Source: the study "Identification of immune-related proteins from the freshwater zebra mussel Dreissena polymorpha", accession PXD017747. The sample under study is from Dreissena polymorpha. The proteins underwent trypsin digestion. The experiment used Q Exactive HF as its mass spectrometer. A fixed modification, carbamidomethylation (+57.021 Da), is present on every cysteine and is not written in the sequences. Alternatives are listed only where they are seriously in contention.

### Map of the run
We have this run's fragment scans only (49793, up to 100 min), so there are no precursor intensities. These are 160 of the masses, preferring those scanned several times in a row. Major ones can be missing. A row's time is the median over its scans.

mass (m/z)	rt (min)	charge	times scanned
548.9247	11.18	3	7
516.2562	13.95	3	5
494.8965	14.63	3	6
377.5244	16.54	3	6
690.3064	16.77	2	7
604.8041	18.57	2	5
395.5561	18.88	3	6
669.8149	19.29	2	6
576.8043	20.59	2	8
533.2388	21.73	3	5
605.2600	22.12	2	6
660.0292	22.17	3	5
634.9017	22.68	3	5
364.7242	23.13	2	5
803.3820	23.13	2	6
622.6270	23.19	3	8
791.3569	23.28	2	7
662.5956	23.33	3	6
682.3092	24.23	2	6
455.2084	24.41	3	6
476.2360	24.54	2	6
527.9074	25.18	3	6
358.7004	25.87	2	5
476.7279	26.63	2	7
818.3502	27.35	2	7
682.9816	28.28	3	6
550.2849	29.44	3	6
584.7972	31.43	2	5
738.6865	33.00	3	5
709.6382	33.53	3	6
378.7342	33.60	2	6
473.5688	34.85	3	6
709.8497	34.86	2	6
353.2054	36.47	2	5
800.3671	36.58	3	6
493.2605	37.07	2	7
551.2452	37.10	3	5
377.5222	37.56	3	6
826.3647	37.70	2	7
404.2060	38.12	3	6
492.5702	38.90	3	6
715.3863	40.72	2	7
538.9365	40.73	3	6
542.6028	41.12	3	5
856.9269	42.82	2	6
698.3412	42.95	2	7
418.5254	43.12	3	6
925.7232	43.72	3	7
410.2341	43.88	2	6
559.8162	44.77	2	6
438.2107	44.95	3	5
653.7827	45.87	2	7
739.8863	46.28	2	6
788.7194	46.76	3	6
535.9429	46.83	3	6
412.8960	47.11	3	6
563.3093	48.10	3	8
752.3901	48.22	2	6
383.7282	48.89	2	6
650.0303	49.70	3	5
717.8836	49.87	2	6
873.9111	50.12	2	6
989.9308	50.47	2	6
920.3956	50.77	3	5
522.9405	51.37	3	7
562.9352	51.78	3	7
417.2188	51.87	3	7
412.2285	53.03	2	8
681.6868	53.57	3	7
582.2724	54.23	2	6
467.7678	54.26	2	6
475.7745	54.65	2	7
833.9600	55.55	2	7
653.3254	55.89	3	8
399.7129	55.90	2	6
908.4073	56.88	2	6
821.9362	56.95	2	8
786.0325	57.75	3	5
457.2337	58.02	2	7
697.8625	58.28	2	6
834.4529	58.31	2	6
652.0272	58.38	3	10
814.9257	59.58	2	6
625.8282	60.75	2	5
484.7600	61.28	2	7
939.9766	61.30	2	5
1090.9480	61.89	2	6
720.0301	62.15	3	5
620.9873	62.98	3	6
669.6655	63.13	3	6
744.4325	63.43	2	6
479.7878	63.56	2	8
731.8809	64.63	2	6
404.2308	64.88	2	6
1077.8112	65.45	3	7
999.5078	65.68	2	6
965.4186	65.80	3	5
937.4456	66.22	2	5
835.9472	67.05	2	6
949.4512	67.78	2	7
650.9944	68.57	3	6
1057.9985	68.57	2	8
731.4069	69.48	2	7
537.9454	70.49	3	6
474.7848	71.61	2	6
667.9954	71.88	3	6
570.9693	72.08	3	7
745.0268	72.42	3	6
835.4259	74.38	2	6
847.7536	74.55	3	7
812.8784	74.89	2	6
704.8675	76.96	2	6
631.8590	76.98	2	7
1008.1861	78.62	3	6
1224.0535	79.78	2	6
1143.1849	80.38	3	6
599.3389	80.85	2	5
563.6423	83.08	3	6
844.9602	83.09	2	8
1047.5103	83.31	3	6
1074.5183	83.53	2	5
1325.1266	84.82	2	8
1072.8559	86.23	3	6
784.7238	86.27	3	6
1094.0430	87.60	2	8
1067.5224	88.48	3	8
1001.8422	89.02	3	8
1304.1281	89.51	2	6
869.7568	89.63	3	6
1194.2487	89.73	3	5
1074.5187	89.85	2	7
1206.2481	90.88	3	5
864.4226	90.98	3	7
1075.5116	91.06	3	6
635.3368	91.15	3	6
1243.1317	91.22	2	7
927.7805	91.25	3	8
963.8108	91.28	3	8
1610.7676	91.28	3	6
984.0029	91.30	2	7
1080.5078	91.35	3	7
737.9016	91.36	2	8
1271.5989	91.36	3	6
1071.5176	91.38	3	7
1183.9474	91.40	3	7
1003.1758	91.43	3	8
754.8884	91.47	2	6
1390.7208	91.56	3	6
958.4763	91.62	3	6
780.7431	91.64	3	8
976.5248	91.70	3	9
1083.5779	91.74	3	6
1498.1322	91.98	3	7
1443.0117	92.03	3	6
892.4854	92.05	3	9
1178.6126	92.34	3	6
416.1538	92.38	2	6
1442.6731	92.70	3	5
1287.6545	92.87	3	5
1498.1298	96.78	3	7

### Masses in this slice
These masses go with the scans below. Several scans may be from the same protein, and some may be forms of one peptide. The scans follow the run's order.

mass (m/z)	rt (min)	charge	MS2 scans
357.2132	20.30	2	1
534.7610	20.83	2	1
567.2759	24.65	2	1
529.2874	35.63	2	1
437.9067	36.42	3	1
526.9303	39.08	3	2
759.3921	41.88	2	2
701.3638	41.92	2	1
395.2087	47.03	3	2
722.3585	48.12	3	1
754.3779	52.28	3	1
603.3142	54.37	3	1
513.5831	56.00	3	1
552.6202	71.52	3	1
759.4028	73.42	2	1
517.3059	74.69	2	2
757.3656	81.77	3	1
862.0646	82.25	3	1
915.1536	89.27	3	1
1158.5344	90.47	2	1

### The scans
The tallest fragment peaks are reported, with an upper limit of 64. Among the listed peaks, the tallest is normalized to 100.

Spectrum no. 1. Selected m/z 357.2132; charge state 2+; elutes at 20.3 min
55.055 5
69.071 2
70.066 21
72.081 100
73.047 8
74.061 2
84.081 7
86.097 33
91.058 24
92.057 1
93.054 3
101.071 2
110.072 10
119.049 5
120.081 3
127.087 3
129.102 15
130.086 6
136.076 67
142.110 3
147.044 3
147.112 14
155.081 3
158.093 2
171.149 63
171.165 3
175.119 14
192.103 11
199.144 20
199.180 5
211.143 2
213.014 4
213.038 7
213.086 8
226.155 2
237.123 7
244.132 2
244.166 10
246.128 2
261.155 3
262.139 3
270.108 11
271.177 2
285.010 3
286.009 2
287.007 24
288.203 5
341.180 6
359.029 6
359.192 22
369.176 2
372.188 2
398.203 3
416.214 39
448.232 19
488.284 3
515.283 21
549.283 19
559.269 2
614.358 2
Identified fragments:
y_1	147.11
y_2	262.14
y_3	359.19
y_4	416.21
y_5	515.28
b_2	199.14
y_1-H2O	129.10
y_1-NH3	130.09
y_2-H2O	244.13
y_3-H2O	341.18
y_4-H2O	398.20
a_2	171.15
GP-CO internal	127.09
GP internal	155.08
PD internal	213.09
GPD internal	270.11
VGPD internal	369.18
P immonium	70.07
V immonium	72.08
K-NH3 immonium	84.08
Candidate peptides:
- VVVGPDK [high]

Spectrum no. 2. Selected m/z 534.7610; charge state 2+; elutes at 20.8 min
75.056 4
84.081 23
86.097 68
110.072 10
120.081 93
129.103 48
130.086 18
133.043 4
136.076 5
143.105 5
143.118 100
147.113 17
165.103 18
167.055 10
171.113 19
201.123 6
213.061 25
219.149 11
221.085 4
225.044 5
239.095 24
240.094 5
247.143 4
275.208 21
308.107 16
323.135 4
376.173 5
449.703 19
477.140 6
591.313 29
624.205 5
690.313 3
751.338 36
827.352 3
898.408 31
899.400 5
Identified fragments:
y_1	147.11
y_2	275.21
y_5	591.31
y_6	751.34
y_6++	376.17
y_7	898.41
y_7++	449.70
b_2	171.11
y_1-H2O	129.10
y_1-NH3	130.09
a_2	143.12
FC internal	308.11
CSND internal	477.14
K-NH3 immonium	84.08
L/I immonium	86.10
F immonium	120.08
C(cam) immonium	133.04
Candidate peptides:
- GIFCSNDKK [high]

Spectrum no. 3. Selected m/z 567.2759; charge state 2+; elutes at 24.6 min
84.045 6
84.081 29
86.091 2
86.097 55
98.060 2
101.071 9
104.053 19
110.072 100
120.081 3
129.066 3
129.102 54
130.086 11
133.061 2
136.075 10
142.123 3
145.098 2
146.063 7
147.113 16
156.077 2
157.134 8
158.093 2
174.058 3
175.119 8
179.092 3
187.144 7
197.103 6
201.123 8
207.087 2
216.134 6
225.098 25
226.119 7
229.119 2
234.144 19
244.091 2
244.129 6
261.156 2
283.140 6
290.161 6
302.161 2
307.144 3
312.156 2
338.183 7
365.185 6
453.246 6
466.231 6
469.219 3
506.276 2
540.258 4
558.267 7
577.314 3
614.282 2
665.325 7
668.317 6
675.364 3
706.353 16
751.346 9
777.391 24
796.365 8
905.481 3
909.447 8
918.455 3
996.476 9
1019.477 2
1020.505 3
Identified fragments:
y_1	147.11
y_2	234.14
y_3	365.19
y_4	466.23
y_6	665.33
y_7	796.37
y_8	909.45
y_9	996.48
b_2	225.10
b_3	338.18
b_4	469.22
b_5	540.26
b_6	668.32
y_1-H2O	129.10
y_1-NH3	130.09
y_2-H2O	216.13
b_2-H2O	207.09
b_7-H2O	751.35
a_2	197.10
precursor-H2O++	558.27
SL internal	201.12
Q-NH3 immonium	84.05
K-NH3 immonium	84.08
L/I immonium	86.10
Q immonium	101.07
M immonium	104.05
H immonium	110.07
Candidate peptides:
- HSLMAQTMSK [high]

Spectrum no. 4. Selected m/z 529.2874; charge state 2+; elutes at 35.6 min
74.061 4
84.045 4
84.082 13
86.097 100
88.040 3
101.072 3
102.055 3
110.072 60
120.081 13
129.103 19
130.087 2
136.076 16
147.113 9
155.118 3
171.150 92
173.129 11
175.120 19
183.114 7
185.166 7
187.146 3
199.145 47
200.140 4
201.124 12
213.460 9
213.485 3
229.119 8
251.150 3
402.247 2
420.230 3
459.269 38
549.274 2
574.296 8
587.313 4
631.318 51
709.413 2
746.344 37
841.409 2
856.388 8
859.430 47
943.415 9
Identified fragments:
y_1	175.12
y_3	402.25
y_4	459.27
y_5	574.30
y_6	631.32
y_7	746.34
y_8	859.43
b_2	199.15
a_2	171.15
LD-CO internal	201.12
LD internal	229.12
Q-NH3 immonium	84.05
L/I immonium	86.10
D immonium	88.04
Q immonium	101.07
Candidate peptides:
- VVLDGN(deam)GQVR [high]

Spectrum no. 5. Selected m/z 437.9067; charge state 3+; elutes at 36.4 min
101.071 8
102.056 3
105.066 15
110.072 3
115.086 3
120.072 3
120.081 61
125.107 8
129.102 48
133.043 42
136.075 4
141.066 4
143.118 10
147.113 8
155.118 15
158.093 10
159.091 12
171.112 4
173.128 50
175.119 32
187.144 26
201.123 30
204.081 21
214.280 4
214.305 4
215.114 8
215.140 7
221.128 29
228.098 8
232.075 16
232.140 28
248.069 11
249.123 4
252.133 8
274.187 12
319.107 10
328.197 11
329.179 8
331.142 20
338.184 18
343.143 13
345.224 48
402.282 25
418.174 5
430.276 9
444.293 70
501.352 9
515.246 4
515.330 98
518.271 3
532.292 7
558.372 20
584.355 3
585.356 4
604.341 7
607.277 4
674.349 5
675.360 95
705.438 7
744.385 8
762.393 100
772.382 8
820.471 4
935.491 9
Identified fragments:
y_1	147.11
y_3	402.28
y_4	501.35
y_5	558.37
y_6	705.44
y_7	820.47
y_8	935.49
y_9++	532.29
b_2	249.12
b_5	607.28
y_1-H2O	129.10
a_2	221.13
F immonium	120.08
Candidate peptides:
- TFKDDFGVVRK [high]
Another precursor seems to contribute: LSCAVIGR, charge 2, m/z 438.24; its peaks: y_1 175.12, b_2 201.12, y_2 232.14, y_3 345.22, y_4 444.29, y_5 515.33, y_6 675.36, y_7 762.39

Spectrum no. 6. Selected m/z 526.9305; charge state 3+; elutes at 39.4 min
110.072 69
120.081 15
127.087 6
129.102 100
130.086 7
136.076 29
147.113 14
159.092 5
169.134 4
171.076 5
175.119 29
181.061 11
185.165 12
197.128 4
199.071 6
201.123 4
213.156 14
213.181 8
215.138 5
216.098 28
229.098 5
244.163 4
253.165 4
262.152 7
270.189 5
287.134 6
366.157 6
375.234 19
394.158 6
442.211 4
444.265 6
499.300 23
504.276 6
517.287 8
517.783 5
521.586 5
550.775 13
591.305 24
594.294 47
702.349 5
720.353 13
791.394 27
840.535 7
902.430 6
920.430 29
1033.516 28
Identified fragments:
y_1	175.12
y_2	262.15
y_3	375.23
y_4	504.28
y_5	591.31
y_6	720.35
y_7	791.39
y_8	920.43
y_9	1033.52
b_2	216.10
b_3	287.13
y_6-H2O	702.35
y_8-H2O	902.43
b_2-NH3	199.07
AMKI internal	444.27
Candidate peptides:
- SQAMKIEAESELSR [high]

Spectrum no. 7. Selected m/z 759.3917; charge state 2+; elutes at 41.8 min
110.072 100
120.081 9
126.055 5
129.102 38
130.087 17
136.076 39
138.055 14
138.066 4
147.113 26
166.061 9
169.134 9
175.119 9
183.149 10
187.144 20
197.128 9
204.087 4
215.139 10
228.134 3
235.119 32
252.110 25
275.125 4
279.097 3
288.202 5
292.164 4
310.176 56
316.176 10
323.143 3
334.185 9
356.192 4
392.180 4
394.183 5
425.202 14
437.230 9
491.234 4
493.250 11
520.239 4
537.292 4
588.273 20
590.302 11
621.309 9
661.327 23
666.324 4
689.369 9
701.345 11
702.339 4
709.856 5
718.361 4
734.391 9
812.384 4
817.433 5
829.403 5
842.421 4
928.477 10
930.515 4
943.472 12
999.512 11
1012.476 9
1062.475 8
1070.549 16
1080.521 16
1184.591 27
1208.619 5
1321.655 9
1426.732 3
Identified fragments:
y_1	147.11
y_2	310.18
y_3	425.20
y_4	588.27
y_5	701.35
y_6	829.40
y_7	928.48
y_8	999.51
y_9	1070.55
y_10	1184.59
y_11	1321.66
y_11++	661.33
y_12++	709.86
b_2	197.13
b_3	334.19
b_6	590.30
b_7	689.37
b_8	817.43
b_9	930.52
b_11	1208.62
y_1-H2O	129.10
y_1-NH3	130.09
y_2-H2O	292.16
y_6-NH3	812.38
b_3-H2O	316.18
a_2	169.13
VQ internal	228.13
PH internal	235.12
HN internal	252.11
YD internal	279.10
HNA internal	323.14
NAAV internal	356.19
IYD internal	392.18
HNAA internal	394.18
PHNAA internal	491.23
QIYD internal	520.24
H immonium	110.07
Y immonium	136.08
Candidate peptides:
- VPHNAAVQIYDYK [high]

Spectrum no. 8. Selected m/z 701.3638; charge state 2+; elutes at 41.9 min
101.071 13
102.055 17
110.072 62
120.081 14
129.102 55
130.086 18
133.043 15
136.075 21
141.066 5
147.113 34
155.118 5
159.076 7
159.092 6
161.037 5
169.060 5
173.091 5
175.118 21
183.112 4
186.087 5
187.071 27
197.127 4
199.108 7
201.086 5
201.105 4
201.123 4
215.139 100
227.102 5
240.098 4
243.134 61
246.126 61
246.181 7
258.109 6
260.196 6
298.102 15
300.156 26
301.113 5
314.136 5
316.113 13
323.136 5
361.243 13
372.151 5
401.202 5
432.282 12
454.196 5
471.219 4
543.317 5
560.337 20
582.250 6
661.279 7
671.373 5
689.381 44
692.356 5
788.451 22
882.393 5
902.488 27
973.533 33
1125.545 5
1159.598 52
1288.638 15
Identified fragments:
y_1	147.11
y_2	260.20
y_3	361.24
y_4	432.28
y_5	560.34
y_6	689.38
y_7	788.45
y_8	902.49
y_9	973.53
y_11	1159.60
y_12	1288.64
b_2	243.13
b_3	300.16
y_1-H2O	129.10
y_1-NH3	130.09
y_5-NH3	543.32
y_6-H2O	671.37
a_2	215.14
precursor-H2O++	692.36
EG-CO internal	159.08
EG-H2O internal	169.06
AT internal	173.09
AN internal	186.09
EG internal	187.07
EA internal	201.09
EQ-H2O internal	240.10
EQ internal	258.11
EGE-H2O internal	298.10
EGE internal	316.11
GEAN internal	372.15
NVEQ internal	471.22
Q immonium	101.07
E immonium	102.06
Candidate peptides:
- IEGEANVEQATLK [high]

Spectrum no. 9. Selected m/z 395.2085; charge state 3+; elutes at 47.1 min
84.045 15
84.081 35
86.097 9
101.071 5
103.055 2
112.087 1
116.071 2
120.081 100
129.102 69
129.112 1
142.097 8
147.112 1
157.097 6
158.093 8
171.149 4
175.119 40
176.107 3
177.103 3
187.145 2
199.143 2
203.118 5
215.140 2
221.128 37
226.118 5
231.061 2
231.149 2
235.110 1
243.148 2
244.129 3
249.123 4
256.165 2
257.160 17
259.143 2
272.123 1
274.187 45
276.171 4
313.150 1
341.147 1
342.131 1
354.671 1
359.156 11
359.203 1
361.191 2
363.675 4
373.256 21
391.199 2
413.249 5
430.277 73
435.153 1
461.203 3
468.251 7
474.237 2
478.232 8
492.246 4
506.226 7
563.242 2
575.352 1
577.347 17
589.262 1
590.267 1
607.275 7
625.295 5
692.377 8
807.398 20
Compared with scan 5, this peptide measures about 128.09 Da lighter. Shared peaks include that scan's b_2 and b_5. Moved by the same mass: scan 5's y_3 to 274.19 (y_2 here), y_4 to 373.26 (y_3 here), y_5 to 430.28 (y_4 here), y_6 to 577.35 (y_5 here), y_7 to 692.38 (y_6 here).
Identified fragments:
y_1	175.12
y_2	274.19
y_3	373.26
y_4	430.28
y_5	577.35
y_6	692.38
y_7	807.40
y_8++	468.25
b_2	249.12
b_4	492.25
b_5	607.28
y_1-NH3	158.09
y_2-NH3	257.16
y_4-NH3	413.25
b_4-H2O	474.24
b_5-H2O	589.26
a_2	221.13
GV-CO internal	129.10
GV internal	157.10
VV-CO internal	171.15
VV internal	199.14
DD internal	231.06
KD internal	244.13
GVV internal	256.17
FK internal	276.17
KDD internal	359.16
FKD internal	391.20
DDFG internal	435.15
FKDD internal	506.23
K-NH3 immonium	84.08
R-NH3 immonium	112.09
F immonium	120.08
Candidate peptides:
- TFKDDFGVVR [high]

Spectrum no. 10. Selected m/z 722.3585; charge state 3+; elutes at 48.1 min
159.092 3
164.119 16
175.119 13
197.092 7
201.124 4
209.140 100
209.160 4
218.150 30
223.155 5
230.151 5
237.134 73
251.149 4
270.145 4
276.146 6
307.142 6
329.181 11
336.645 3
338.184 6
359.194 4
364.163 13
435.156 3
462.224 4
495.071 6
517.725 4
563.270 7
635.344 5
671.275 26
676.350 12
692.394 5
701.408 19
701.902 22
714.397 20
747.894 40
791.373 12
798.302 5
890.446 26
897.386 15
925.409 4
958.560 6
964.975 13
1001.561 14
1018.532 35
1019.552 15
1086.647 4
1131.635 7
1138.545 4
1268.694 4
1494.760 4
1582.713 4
Identified fragments:
y_2	218.15
y_4	462.22
y_5	563.27
y_6	676.35
y_7	791.37
y_8	890.45
y_9	1018.53
y_10	1131.64
y_11	1268.69
y_13	1494.76
y_13++	747.89
y_17++	964.98
b_2	237.13
b_3	338.18
b_6	671.28
b_8	897.39
b_9++	517.73
y_2-NH3	201.12
y_3-H2O	329.18
a_2	209.14
HI-CO internal	223.16
HI internal	251.15
PEH internal	364.16
TSMD internal	435.16
Candidate peptides:
- HVTSMDPEHIKVDLTDEAK [high]

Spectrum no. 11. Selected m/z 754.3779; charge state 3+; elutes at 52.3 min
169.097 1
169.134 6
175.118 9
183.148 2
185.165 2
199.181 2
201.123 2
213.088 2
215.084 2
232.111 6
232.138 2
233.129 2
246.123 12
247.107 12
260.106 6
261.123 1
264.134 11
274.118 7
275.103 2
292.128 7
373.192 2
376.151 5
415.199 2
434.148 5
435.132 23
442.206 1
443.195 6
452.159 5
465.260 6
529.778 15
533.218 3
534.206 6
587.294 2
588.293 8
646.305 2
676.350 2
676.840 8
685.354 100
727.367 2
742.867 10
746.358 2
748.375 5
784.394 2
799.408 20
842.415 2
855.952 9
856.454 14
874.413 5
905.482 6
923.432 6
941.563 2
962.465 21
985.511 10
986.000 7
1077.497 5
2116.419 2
Identified fragments:
y_1	175.12
y_2	232.14
y_4++	246.12
y_5	588.29
y_8++	465.26
y_9++	529.78
y_10++	587.29
y_12++	685.35
y_13++	742.87
y_14++	799.41
y_15++	855.95
y_16++	905.48
y_17++	985.51
b_2	292.13
b_3	452.16
y_6-NH3	727.37
y_7-NH3	784.39
y_12-H2O++	676.35
y_12-NH3++	676.84
b_2-H2O	274.12
b_2-NH3	275.10
b_3-H2O	434.15
b_3-NH3	435.13
b_4-H2O	533.22
b_4-NH3	534.21
b_5-H2O	646.31
b_7-H2O	874.41
a_2	264.13
precursor-H2O+++	748.38
DP internal	213.09
CV-CO internal	232.11
CV internal	260.11
CVI internal	373.19
y_15++ isotope	856.45
Candidate peptides:
- QYCVILDPVDEKGRPQMGR [high]

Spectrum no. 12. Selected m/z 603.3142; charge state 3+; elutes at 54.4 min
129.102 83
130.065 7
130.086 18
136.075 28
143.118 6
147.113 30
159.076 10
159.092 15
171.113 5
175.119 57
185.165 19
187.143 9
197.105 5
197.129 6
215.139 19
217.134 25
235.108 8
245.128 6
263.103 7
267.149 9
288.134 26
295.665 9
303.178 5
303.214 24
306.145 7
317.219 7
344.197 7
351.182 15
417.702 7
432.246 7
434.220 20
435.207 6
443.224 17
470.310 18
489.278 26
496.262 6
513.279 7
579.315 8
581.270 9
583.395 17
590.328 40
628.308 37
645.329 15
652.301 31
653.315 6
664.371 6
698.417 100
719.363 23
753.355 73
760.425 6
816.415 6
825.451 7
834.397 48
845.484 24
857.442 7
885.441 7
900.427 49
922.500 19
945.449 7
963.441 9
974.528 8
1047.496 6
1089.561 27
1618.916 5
Identified fragments:
y_1	175.12
y_2	303.21
y_4	489.28
y_5	590.33
y_5++	295.67
y_6	719.36
y_7	834.40
y_7++	417.70
y_8	963.44
b_4	470.31
b_5	583.40
b_6	698.42
b_7	845.48
b_8	974.53
b_9	1089.56
b_13++	753.36
y_6-H2O++	351.18
TG internal	159.08
DF-CO internal	235.11
DF internal	263.10
Candidate peptides:
- LRSILDFEDETGEKR [high]

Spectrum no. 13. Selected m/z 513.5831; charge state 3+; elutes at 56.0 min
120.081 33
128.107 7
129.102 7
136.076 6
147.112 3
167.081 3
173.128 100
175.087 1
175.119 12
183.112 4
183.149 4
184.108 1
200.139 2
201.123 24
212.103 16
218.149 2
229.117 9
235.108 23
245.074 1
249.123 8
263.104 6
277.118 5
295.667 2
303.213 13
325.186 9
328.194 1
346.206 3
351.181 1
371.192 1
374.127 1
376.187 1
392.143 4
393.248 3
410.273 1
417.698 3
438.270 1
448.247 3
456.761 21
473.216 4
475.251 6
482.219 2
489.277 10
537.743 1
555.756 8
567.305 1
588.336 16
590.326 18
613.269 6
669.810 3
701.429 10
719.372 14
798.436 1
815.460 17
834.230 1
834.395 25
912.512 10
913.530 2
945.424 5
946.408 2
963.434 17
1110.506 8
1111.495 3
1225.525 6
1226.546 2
Against scan 12, the neutral mass is about 269.19 Da lighter. The peaks in common include that scan's y_2, y_4, y_5, y_5++, y_6, y_7, y_7++ and y_8. Shifted by that mass: that scan's b_4 to 201.12 (b_2 here).
Identified fragments:
y_1	175.12
y_2	303.21
y_4	489.28
y_5	590.33
y_5++	295.67
y_6	719.37
y_7	834.40
y_7++	417.70
y_8	963.43
y_8++	482.22
y_9	1110.51
y_9++	555.76
y_10	1225.53
y_10++	613.27
y_11++	669.81
b_2	201.12
y_6-H2O++	351.18
y_8-H2O	945.42
y_8-NH3	946.41
y_8-H2O++	473.22
b_2-H2O	183.11
a_2	173.13
LD internal	229.12
DF-CO internal	235.11
ED internal	245.07
FE-CO internal	249.12
DF internal	263.10
FE internal	277.12
LDF internal	376.19
DFE internal	392.14
F immonium	120.08
Candidate peptides:
- SILDFEDETGEKR [high]
Another precursor seems to contribute: IPNILEQAK, charge 2, m/z 513.30; its peaks: y_1 147.11, y_2 218.15, b_3 325.19, y_3 346.21, b_4 438.27, y_4 475.25, y_5 588.34, y_7 815.46, y_8 912.51

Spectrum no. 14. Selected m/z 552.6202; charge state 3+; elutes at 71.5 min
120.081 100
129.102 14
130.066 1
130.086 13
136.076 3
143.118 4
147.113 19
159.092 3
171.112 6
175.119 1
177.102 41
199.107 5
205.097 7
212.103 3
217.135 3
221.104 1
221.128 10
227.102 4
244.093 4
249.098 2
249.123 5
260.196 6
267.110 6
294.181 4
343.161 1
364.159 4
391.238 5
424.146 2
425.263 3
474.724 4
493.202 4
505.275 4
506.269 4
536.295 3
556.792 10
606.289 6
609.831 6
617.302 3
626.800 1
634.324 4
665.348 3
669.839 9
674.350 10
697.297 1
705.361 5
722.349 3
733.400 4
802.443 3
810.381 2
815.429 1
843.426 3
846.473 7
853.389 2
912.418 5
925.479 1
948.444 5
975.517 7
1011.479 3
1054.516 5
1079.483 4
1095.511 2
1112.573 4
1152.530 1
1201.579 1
Identified fragments:
y_1	147.11
y_2	260.20
y_3	391.24
y_4	506.27
y_5	634.32
y_6	733.40
y_7	846.47
y_8	975.52
y_9	1112.57
y_9++	556.79
y_11++	669.84
b_2	171.11
b_7	810.38
y_1-H2O	129.10
y_1-NH3	130.09
y_5-NH3	617.30
a_2	143.12
GF-CO internal	177.10
PE-CO internal	199.11
GF internal	205.10
PE internal	227.10
QD internal	244.09
EH-H2O internal	249.10
EH internal	267.11
VQD internal	343.16
PEH internal	364.16
PEHE internal	493.20
PEHEL internal	606.29
PEHELV internal	705.36
F immonium	120.08
Candidate peptides:
- LGFPEHELVQDMIK [high]

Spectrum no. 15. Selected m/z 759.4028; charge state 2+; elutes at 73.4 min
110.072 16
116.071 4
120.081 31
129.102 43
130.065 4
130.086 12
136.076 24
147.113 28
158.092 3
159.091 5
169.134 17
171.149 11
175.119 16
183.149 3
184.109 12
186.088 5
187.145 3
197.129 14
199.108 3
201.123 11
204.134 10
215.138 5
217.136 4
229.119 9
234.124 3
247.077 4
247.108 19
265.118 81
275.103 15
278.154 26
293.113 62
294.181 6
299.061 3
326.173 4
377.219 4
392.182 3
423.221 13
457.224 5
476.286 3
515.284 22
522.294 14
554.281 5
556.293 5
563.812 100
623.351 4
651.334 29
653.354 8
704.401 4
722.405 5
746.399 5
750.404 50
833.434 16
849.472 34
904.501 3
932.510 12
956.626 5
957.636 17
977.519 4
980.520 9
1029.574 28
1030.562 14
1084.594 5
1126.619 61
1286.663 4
Identified fragments:
y_1	147.11
y_2	278.15
y_3	377.22
y_4	476.29
y_6	704.40
y_7	833.43
y_8	932.51
y_9	1029.57
y_9++	515.28
y_10	1126.62
y_10++	563.81
b_2	293.11
b_3	392.18
y_1-H2O	129.10
y_1-NH3	130.09
b_2-H2O	275.10
a_2	265.12
VP-CO internal	169.13
VP internal	197.13
VE-CO internal	201.12
VE internal	229.12
VPP internal	294.18
PVE internal	326.17
PPVE internal	423.22
PPVEV internal	522.29
PVEVE internal	554.28
PPVEVE internal	651.33
PVEVEV internal	653.35
Y immonium	136.08
Candidate peptides:
- EYVPPVEVEVVMK [high]

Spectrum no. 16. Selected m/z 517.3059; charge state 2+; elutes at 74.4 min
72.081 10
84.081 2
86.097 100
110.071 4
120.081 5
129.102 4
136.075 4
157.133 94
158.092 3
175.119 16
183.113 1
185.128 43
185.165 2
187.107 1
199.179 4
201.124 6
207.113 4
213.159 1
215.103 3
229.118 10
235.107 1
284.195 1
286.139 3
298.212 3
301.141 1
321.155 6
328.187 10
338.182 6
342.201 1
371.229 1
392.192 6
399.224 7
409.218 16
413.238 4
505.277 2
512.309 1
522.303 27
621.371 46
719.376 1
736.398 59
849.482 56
Identified fragments:
y_1	175.12
y_2	338.18
y_3	409.22
y_4	522.30
y_5	621.37
y_6	736.40
y_7	849.48
b_2	185.13
b_3	298.21
b_4	413.24
b_5	512.31
y_1-NH3	158.09
y_2-NH3	321.16
y_3-NH3	392.19
y_4-NH3	505.28
y_6-NH3	719.38
a_2	157.13
VL-CO internal	185.17
DV-CO internal	187.11
ID-CO internal	201.12
AY-CO internal	207.11
VL internal	213.16
DV internal	215.10
ID internal	229.12
AY internal	235.11
VLA internal	284.20
IDV internal	328.19
IID internal	342.20
DVLA internal	399.22
V immonium	72.08
L/I immonium	86.10
Y immonium	136.08
Candidate peptides:
- AIIDVLAYR [high]

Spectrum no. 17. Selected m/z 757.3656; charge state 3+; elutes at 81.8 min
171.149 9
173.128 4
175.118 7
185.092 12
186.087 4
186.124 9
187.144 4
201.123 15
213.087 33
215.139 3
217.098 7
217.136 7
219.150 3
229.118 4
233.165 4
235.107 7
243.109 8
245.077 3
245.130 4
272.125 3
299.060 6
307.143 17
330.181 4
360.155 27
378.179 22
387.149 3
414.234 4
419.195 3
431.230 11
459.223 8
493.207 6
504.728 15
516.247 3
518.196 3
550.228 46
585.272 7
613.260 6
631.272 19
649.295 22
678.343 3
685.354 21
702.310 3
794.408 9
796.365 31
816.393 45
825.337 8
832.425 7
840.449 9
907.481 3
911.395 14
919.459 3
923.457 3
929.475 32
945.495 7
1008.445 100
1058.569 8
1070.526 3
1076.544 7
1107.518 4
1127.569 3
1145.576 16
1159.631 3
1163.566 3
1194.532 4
Identified fragments:
y_2	307.14
y_3	378.18
y_4	493.21
y_5	550.23
y_6	649.30
y_7	796.37
y_8	911.40
y_9	1008.45
y_9++	504.73
y_10	1107.52
y_11	1194.53
b_2	186.12
b_4	414.23
b_7	685.35
b_8	816.39
b_9	929.48
b_10	1076.54
b_11	1163.57
b_11-H2O	1145.58
PD-CO internal	185.09
LD-CO internal	201.12
PD internal	213.09
FS-H2O internal	217.10
MI-CO internal	217.14
LD internal	229.12
FS internal	235.11
DE internal	245.08
MI internal	245.13
EAA internal	272.13
PDF internal	360.16
DEAA internal	387.15
DFVG internal	419.20
FSVP internal	431.23
VPDF internal	459.22
PDFVG internal	516.25
PDFVGD internal	631.27
Candidate peptides:
- GKLDEAAMIFSVPDFVGDACK [high]

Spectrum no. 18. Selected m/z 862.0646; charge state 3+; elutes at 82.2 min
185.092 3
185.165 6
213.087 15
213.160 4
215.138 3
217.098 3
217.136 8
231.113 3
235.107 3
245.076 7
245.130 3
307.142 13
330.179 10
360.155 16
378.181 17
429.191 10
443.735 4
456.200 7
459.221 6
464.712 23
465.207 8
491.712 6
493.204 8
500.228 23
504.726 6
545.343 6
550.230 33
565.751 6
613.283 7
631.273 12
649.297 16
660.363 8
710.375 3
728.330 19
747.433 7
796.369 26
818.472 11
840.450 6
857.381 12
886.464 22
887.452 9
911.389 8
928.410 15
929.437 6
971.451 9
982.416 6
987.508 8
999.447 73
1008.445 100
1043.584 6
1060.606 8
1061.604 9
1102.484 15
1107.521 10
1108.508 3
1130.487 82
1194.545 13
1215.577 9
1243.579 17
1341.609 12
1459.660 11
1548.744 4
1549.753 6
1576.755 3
Identified fragments:
y_2	307.14
y_3	378.18
y_4	493.20
y_5	550.23
y_6	649.30
y_7	796.37
y_8	911.39
y_8++	456.20
y_9	1008.45
y_9++	504.73
y_10	1107.52
y_11	1194.55
y_12	1341.61
b_4	500.23
b_6	728.33
b_7	857.38
b_7++	429.19
b_8	928.41
b_8++	464.71
b_9	999.45
b_10	1130.49
b_10++	565.75
b_11	1243.58
b_14	1576.76
b_9-NH3	982.42
b_9-NH3++	491.71
b_11-H2O++	613.28
b_13-H2O	1459.66
a_9	971.45
a_11	1215.58
a_14	1548.74
PD-CO internal	185.09
PD internal	213.09
FS-H2O internal	217.10
MI-CO internal	217.14
FS internal	235.11
DE internal	245.08
MI internal	245.13
PDF internal	360.16
VPDF internal	459.22
PDFVGD internal	631.27
a_14 isotope	1549.75
Candidate peptides:
- NRDNIDEAAMIFSVPDFVGDACK [high]

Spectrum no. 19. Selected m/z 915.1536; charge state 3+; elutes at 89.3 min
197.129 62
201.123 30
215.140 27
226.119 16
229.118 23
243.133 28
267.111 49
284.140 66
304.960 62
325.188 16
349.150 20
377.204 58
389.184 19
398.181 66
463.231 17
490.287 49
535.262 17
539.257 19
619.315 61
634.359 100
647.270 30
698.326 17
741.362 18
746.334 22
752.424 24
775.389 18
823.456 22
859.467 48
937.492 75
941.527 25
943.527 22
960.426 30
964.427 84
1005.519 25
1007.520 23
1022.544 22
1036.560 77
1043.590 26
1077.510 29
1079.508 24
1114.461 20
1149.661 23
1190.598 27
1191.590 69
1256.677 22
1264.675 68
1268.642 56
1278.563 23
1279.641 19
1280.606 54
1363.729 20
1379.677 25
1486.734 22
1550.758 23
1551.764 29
Identified fragments:
y_3	377.20
y_4	490.29
y_6	752.42
y_7	823.46
y_8	937.49
y_9	1036.56
y_10	1149.66
y_11	1264.68
y_12	1363.73
b_6	634.36
b_9	859.47
b_10	1022.54
b_12	1280.61
b_13	1379.68
b_10-NH3	1005.52
PGA internal	226.12
NAY internal	349.15
PGAY internal	389.18
PGAYEE internal	647.27
Candidate peptides:
- KTGAYLPGAYEEVVDIVNAYVLTEK at M+1 [fairly high]

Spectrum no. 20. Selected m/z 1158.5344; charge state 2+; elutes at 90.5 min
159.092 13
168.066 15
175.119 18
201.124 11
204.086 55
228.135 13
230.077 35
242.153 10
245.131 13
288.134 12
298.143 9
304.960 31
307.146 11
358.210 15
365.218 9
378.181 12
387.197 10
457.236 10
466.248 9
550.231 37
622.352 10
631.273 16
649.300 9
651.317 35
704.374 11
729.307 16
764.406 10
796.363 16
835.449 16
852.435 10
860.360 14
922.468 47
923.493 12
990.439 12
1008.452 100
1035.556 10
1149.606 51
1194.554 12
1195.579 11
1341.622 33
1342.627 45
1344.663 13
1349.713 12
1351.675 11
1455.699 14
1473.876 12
Identified fragments:
y_2	307.15
y_3	378.18
y_5	550.23
y_6	649.30
y_7	796.36
y_9	1008.45
y_11	1194.55
y_12	1341.62
b_2	230.08
b_7	729.31
b_8	860.36
y_9-H2O	990.44
PDFVGD internal	631.27
y_12 isotope	1342.63
Candidate peptides:
- DNIDEAAMIFSVPDFVGDACK at M+2 [fairly high]

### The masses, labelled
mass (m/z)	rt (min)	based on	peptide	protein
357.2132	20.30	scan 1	VVVGPDK	Major vault protein (A0A9D4MVN2)
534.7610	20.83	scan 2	GIFCSNDKK	Arginine kinase (A0A9D4KTA2)
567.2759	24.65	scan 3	HSLMAQTMSK	Arginine kinase (A0A9D4KTA2)
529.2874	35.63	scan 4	VVLDGN(deam)GQVR	Major vault protein (A0A9D4MVN2)
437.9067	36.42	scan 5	TFKDDFGVVRK	Major vault protein (A0A9D4MVN2)
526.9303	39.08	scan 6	SQAMKIEAESELSR	a variant or close relative of Major vault protein (A0A9D4MVN2)
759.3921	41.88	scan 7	VPHNAAVQIYDYK	Major vault protein (A0A9D4MVN2)
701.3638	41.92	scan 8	IEGEANVEQATLK	a variant or close relative of Major vault protein (A0A9D4MVN2)
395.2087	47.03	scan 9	TFKDDFGVVR	Major vault protein (A0A9D4MVN2)
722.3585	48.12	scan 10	HVTSMDPEHIKVDLTDEAK	Arginine kinase (A0A9D4KTA2)
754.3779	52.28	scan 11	QYCVILDPVDEKGRPQMGR	Major vault protein (A0A9D4MVN2)
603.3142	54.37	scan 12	LRSILDFEDETGEKR	Major vault protein (A0A9D4MVN2)
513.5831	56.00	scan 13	SILDFEDETGEKR	Major vault protein (A0A9D4MVN2)
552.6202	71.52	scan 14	LGFPEHELVQDMIK	Arginine kinase (A0A9D4KTA2)
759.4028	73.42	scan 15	EYVPPVEVEVVMK	Major vault protein (A0A9D4MVN2)
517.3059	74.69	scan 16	AIIDVLAYR	Annexin (A0A9D4LQG7)
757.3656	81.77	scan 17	GKLDEAAMIFSVPDFVGDACK	Major vault protein (A0A9D4MVN2)
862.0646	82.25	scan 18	NRDNIDEAAMIFSVPDFVGDACK	a variant or close relative of Major vault protein (A0A9D4MVN2)
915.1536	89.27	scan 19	KTGAYLPGAYEEVVDIVNAYVLTEK at M+1	a variant or close relative of Major vault protein (A0A9D4MVN2)
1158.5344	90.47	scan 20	DNIDEAAMIFSVPDFVGDACK at M+2	a variant or close relative of Major vault protein (A0A9D4MVN2)

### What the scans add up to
- Scans 1, 4, 5, 6, 7, 8, 9, 11, 12, 13, 15, 17, 18, 19 and 20: 15 peptides of Major vault protein (DPMN_006608, A0A9D4MVN2) or of its close relatives.
- Scans 2, 3, 10 and 14: 4 peptides of Arginine kinase (DPMN_086967, A0A9D4KTA2). These scans cover residues 51-60, 128-146, 243-251 and 374-387 of its 401 residues.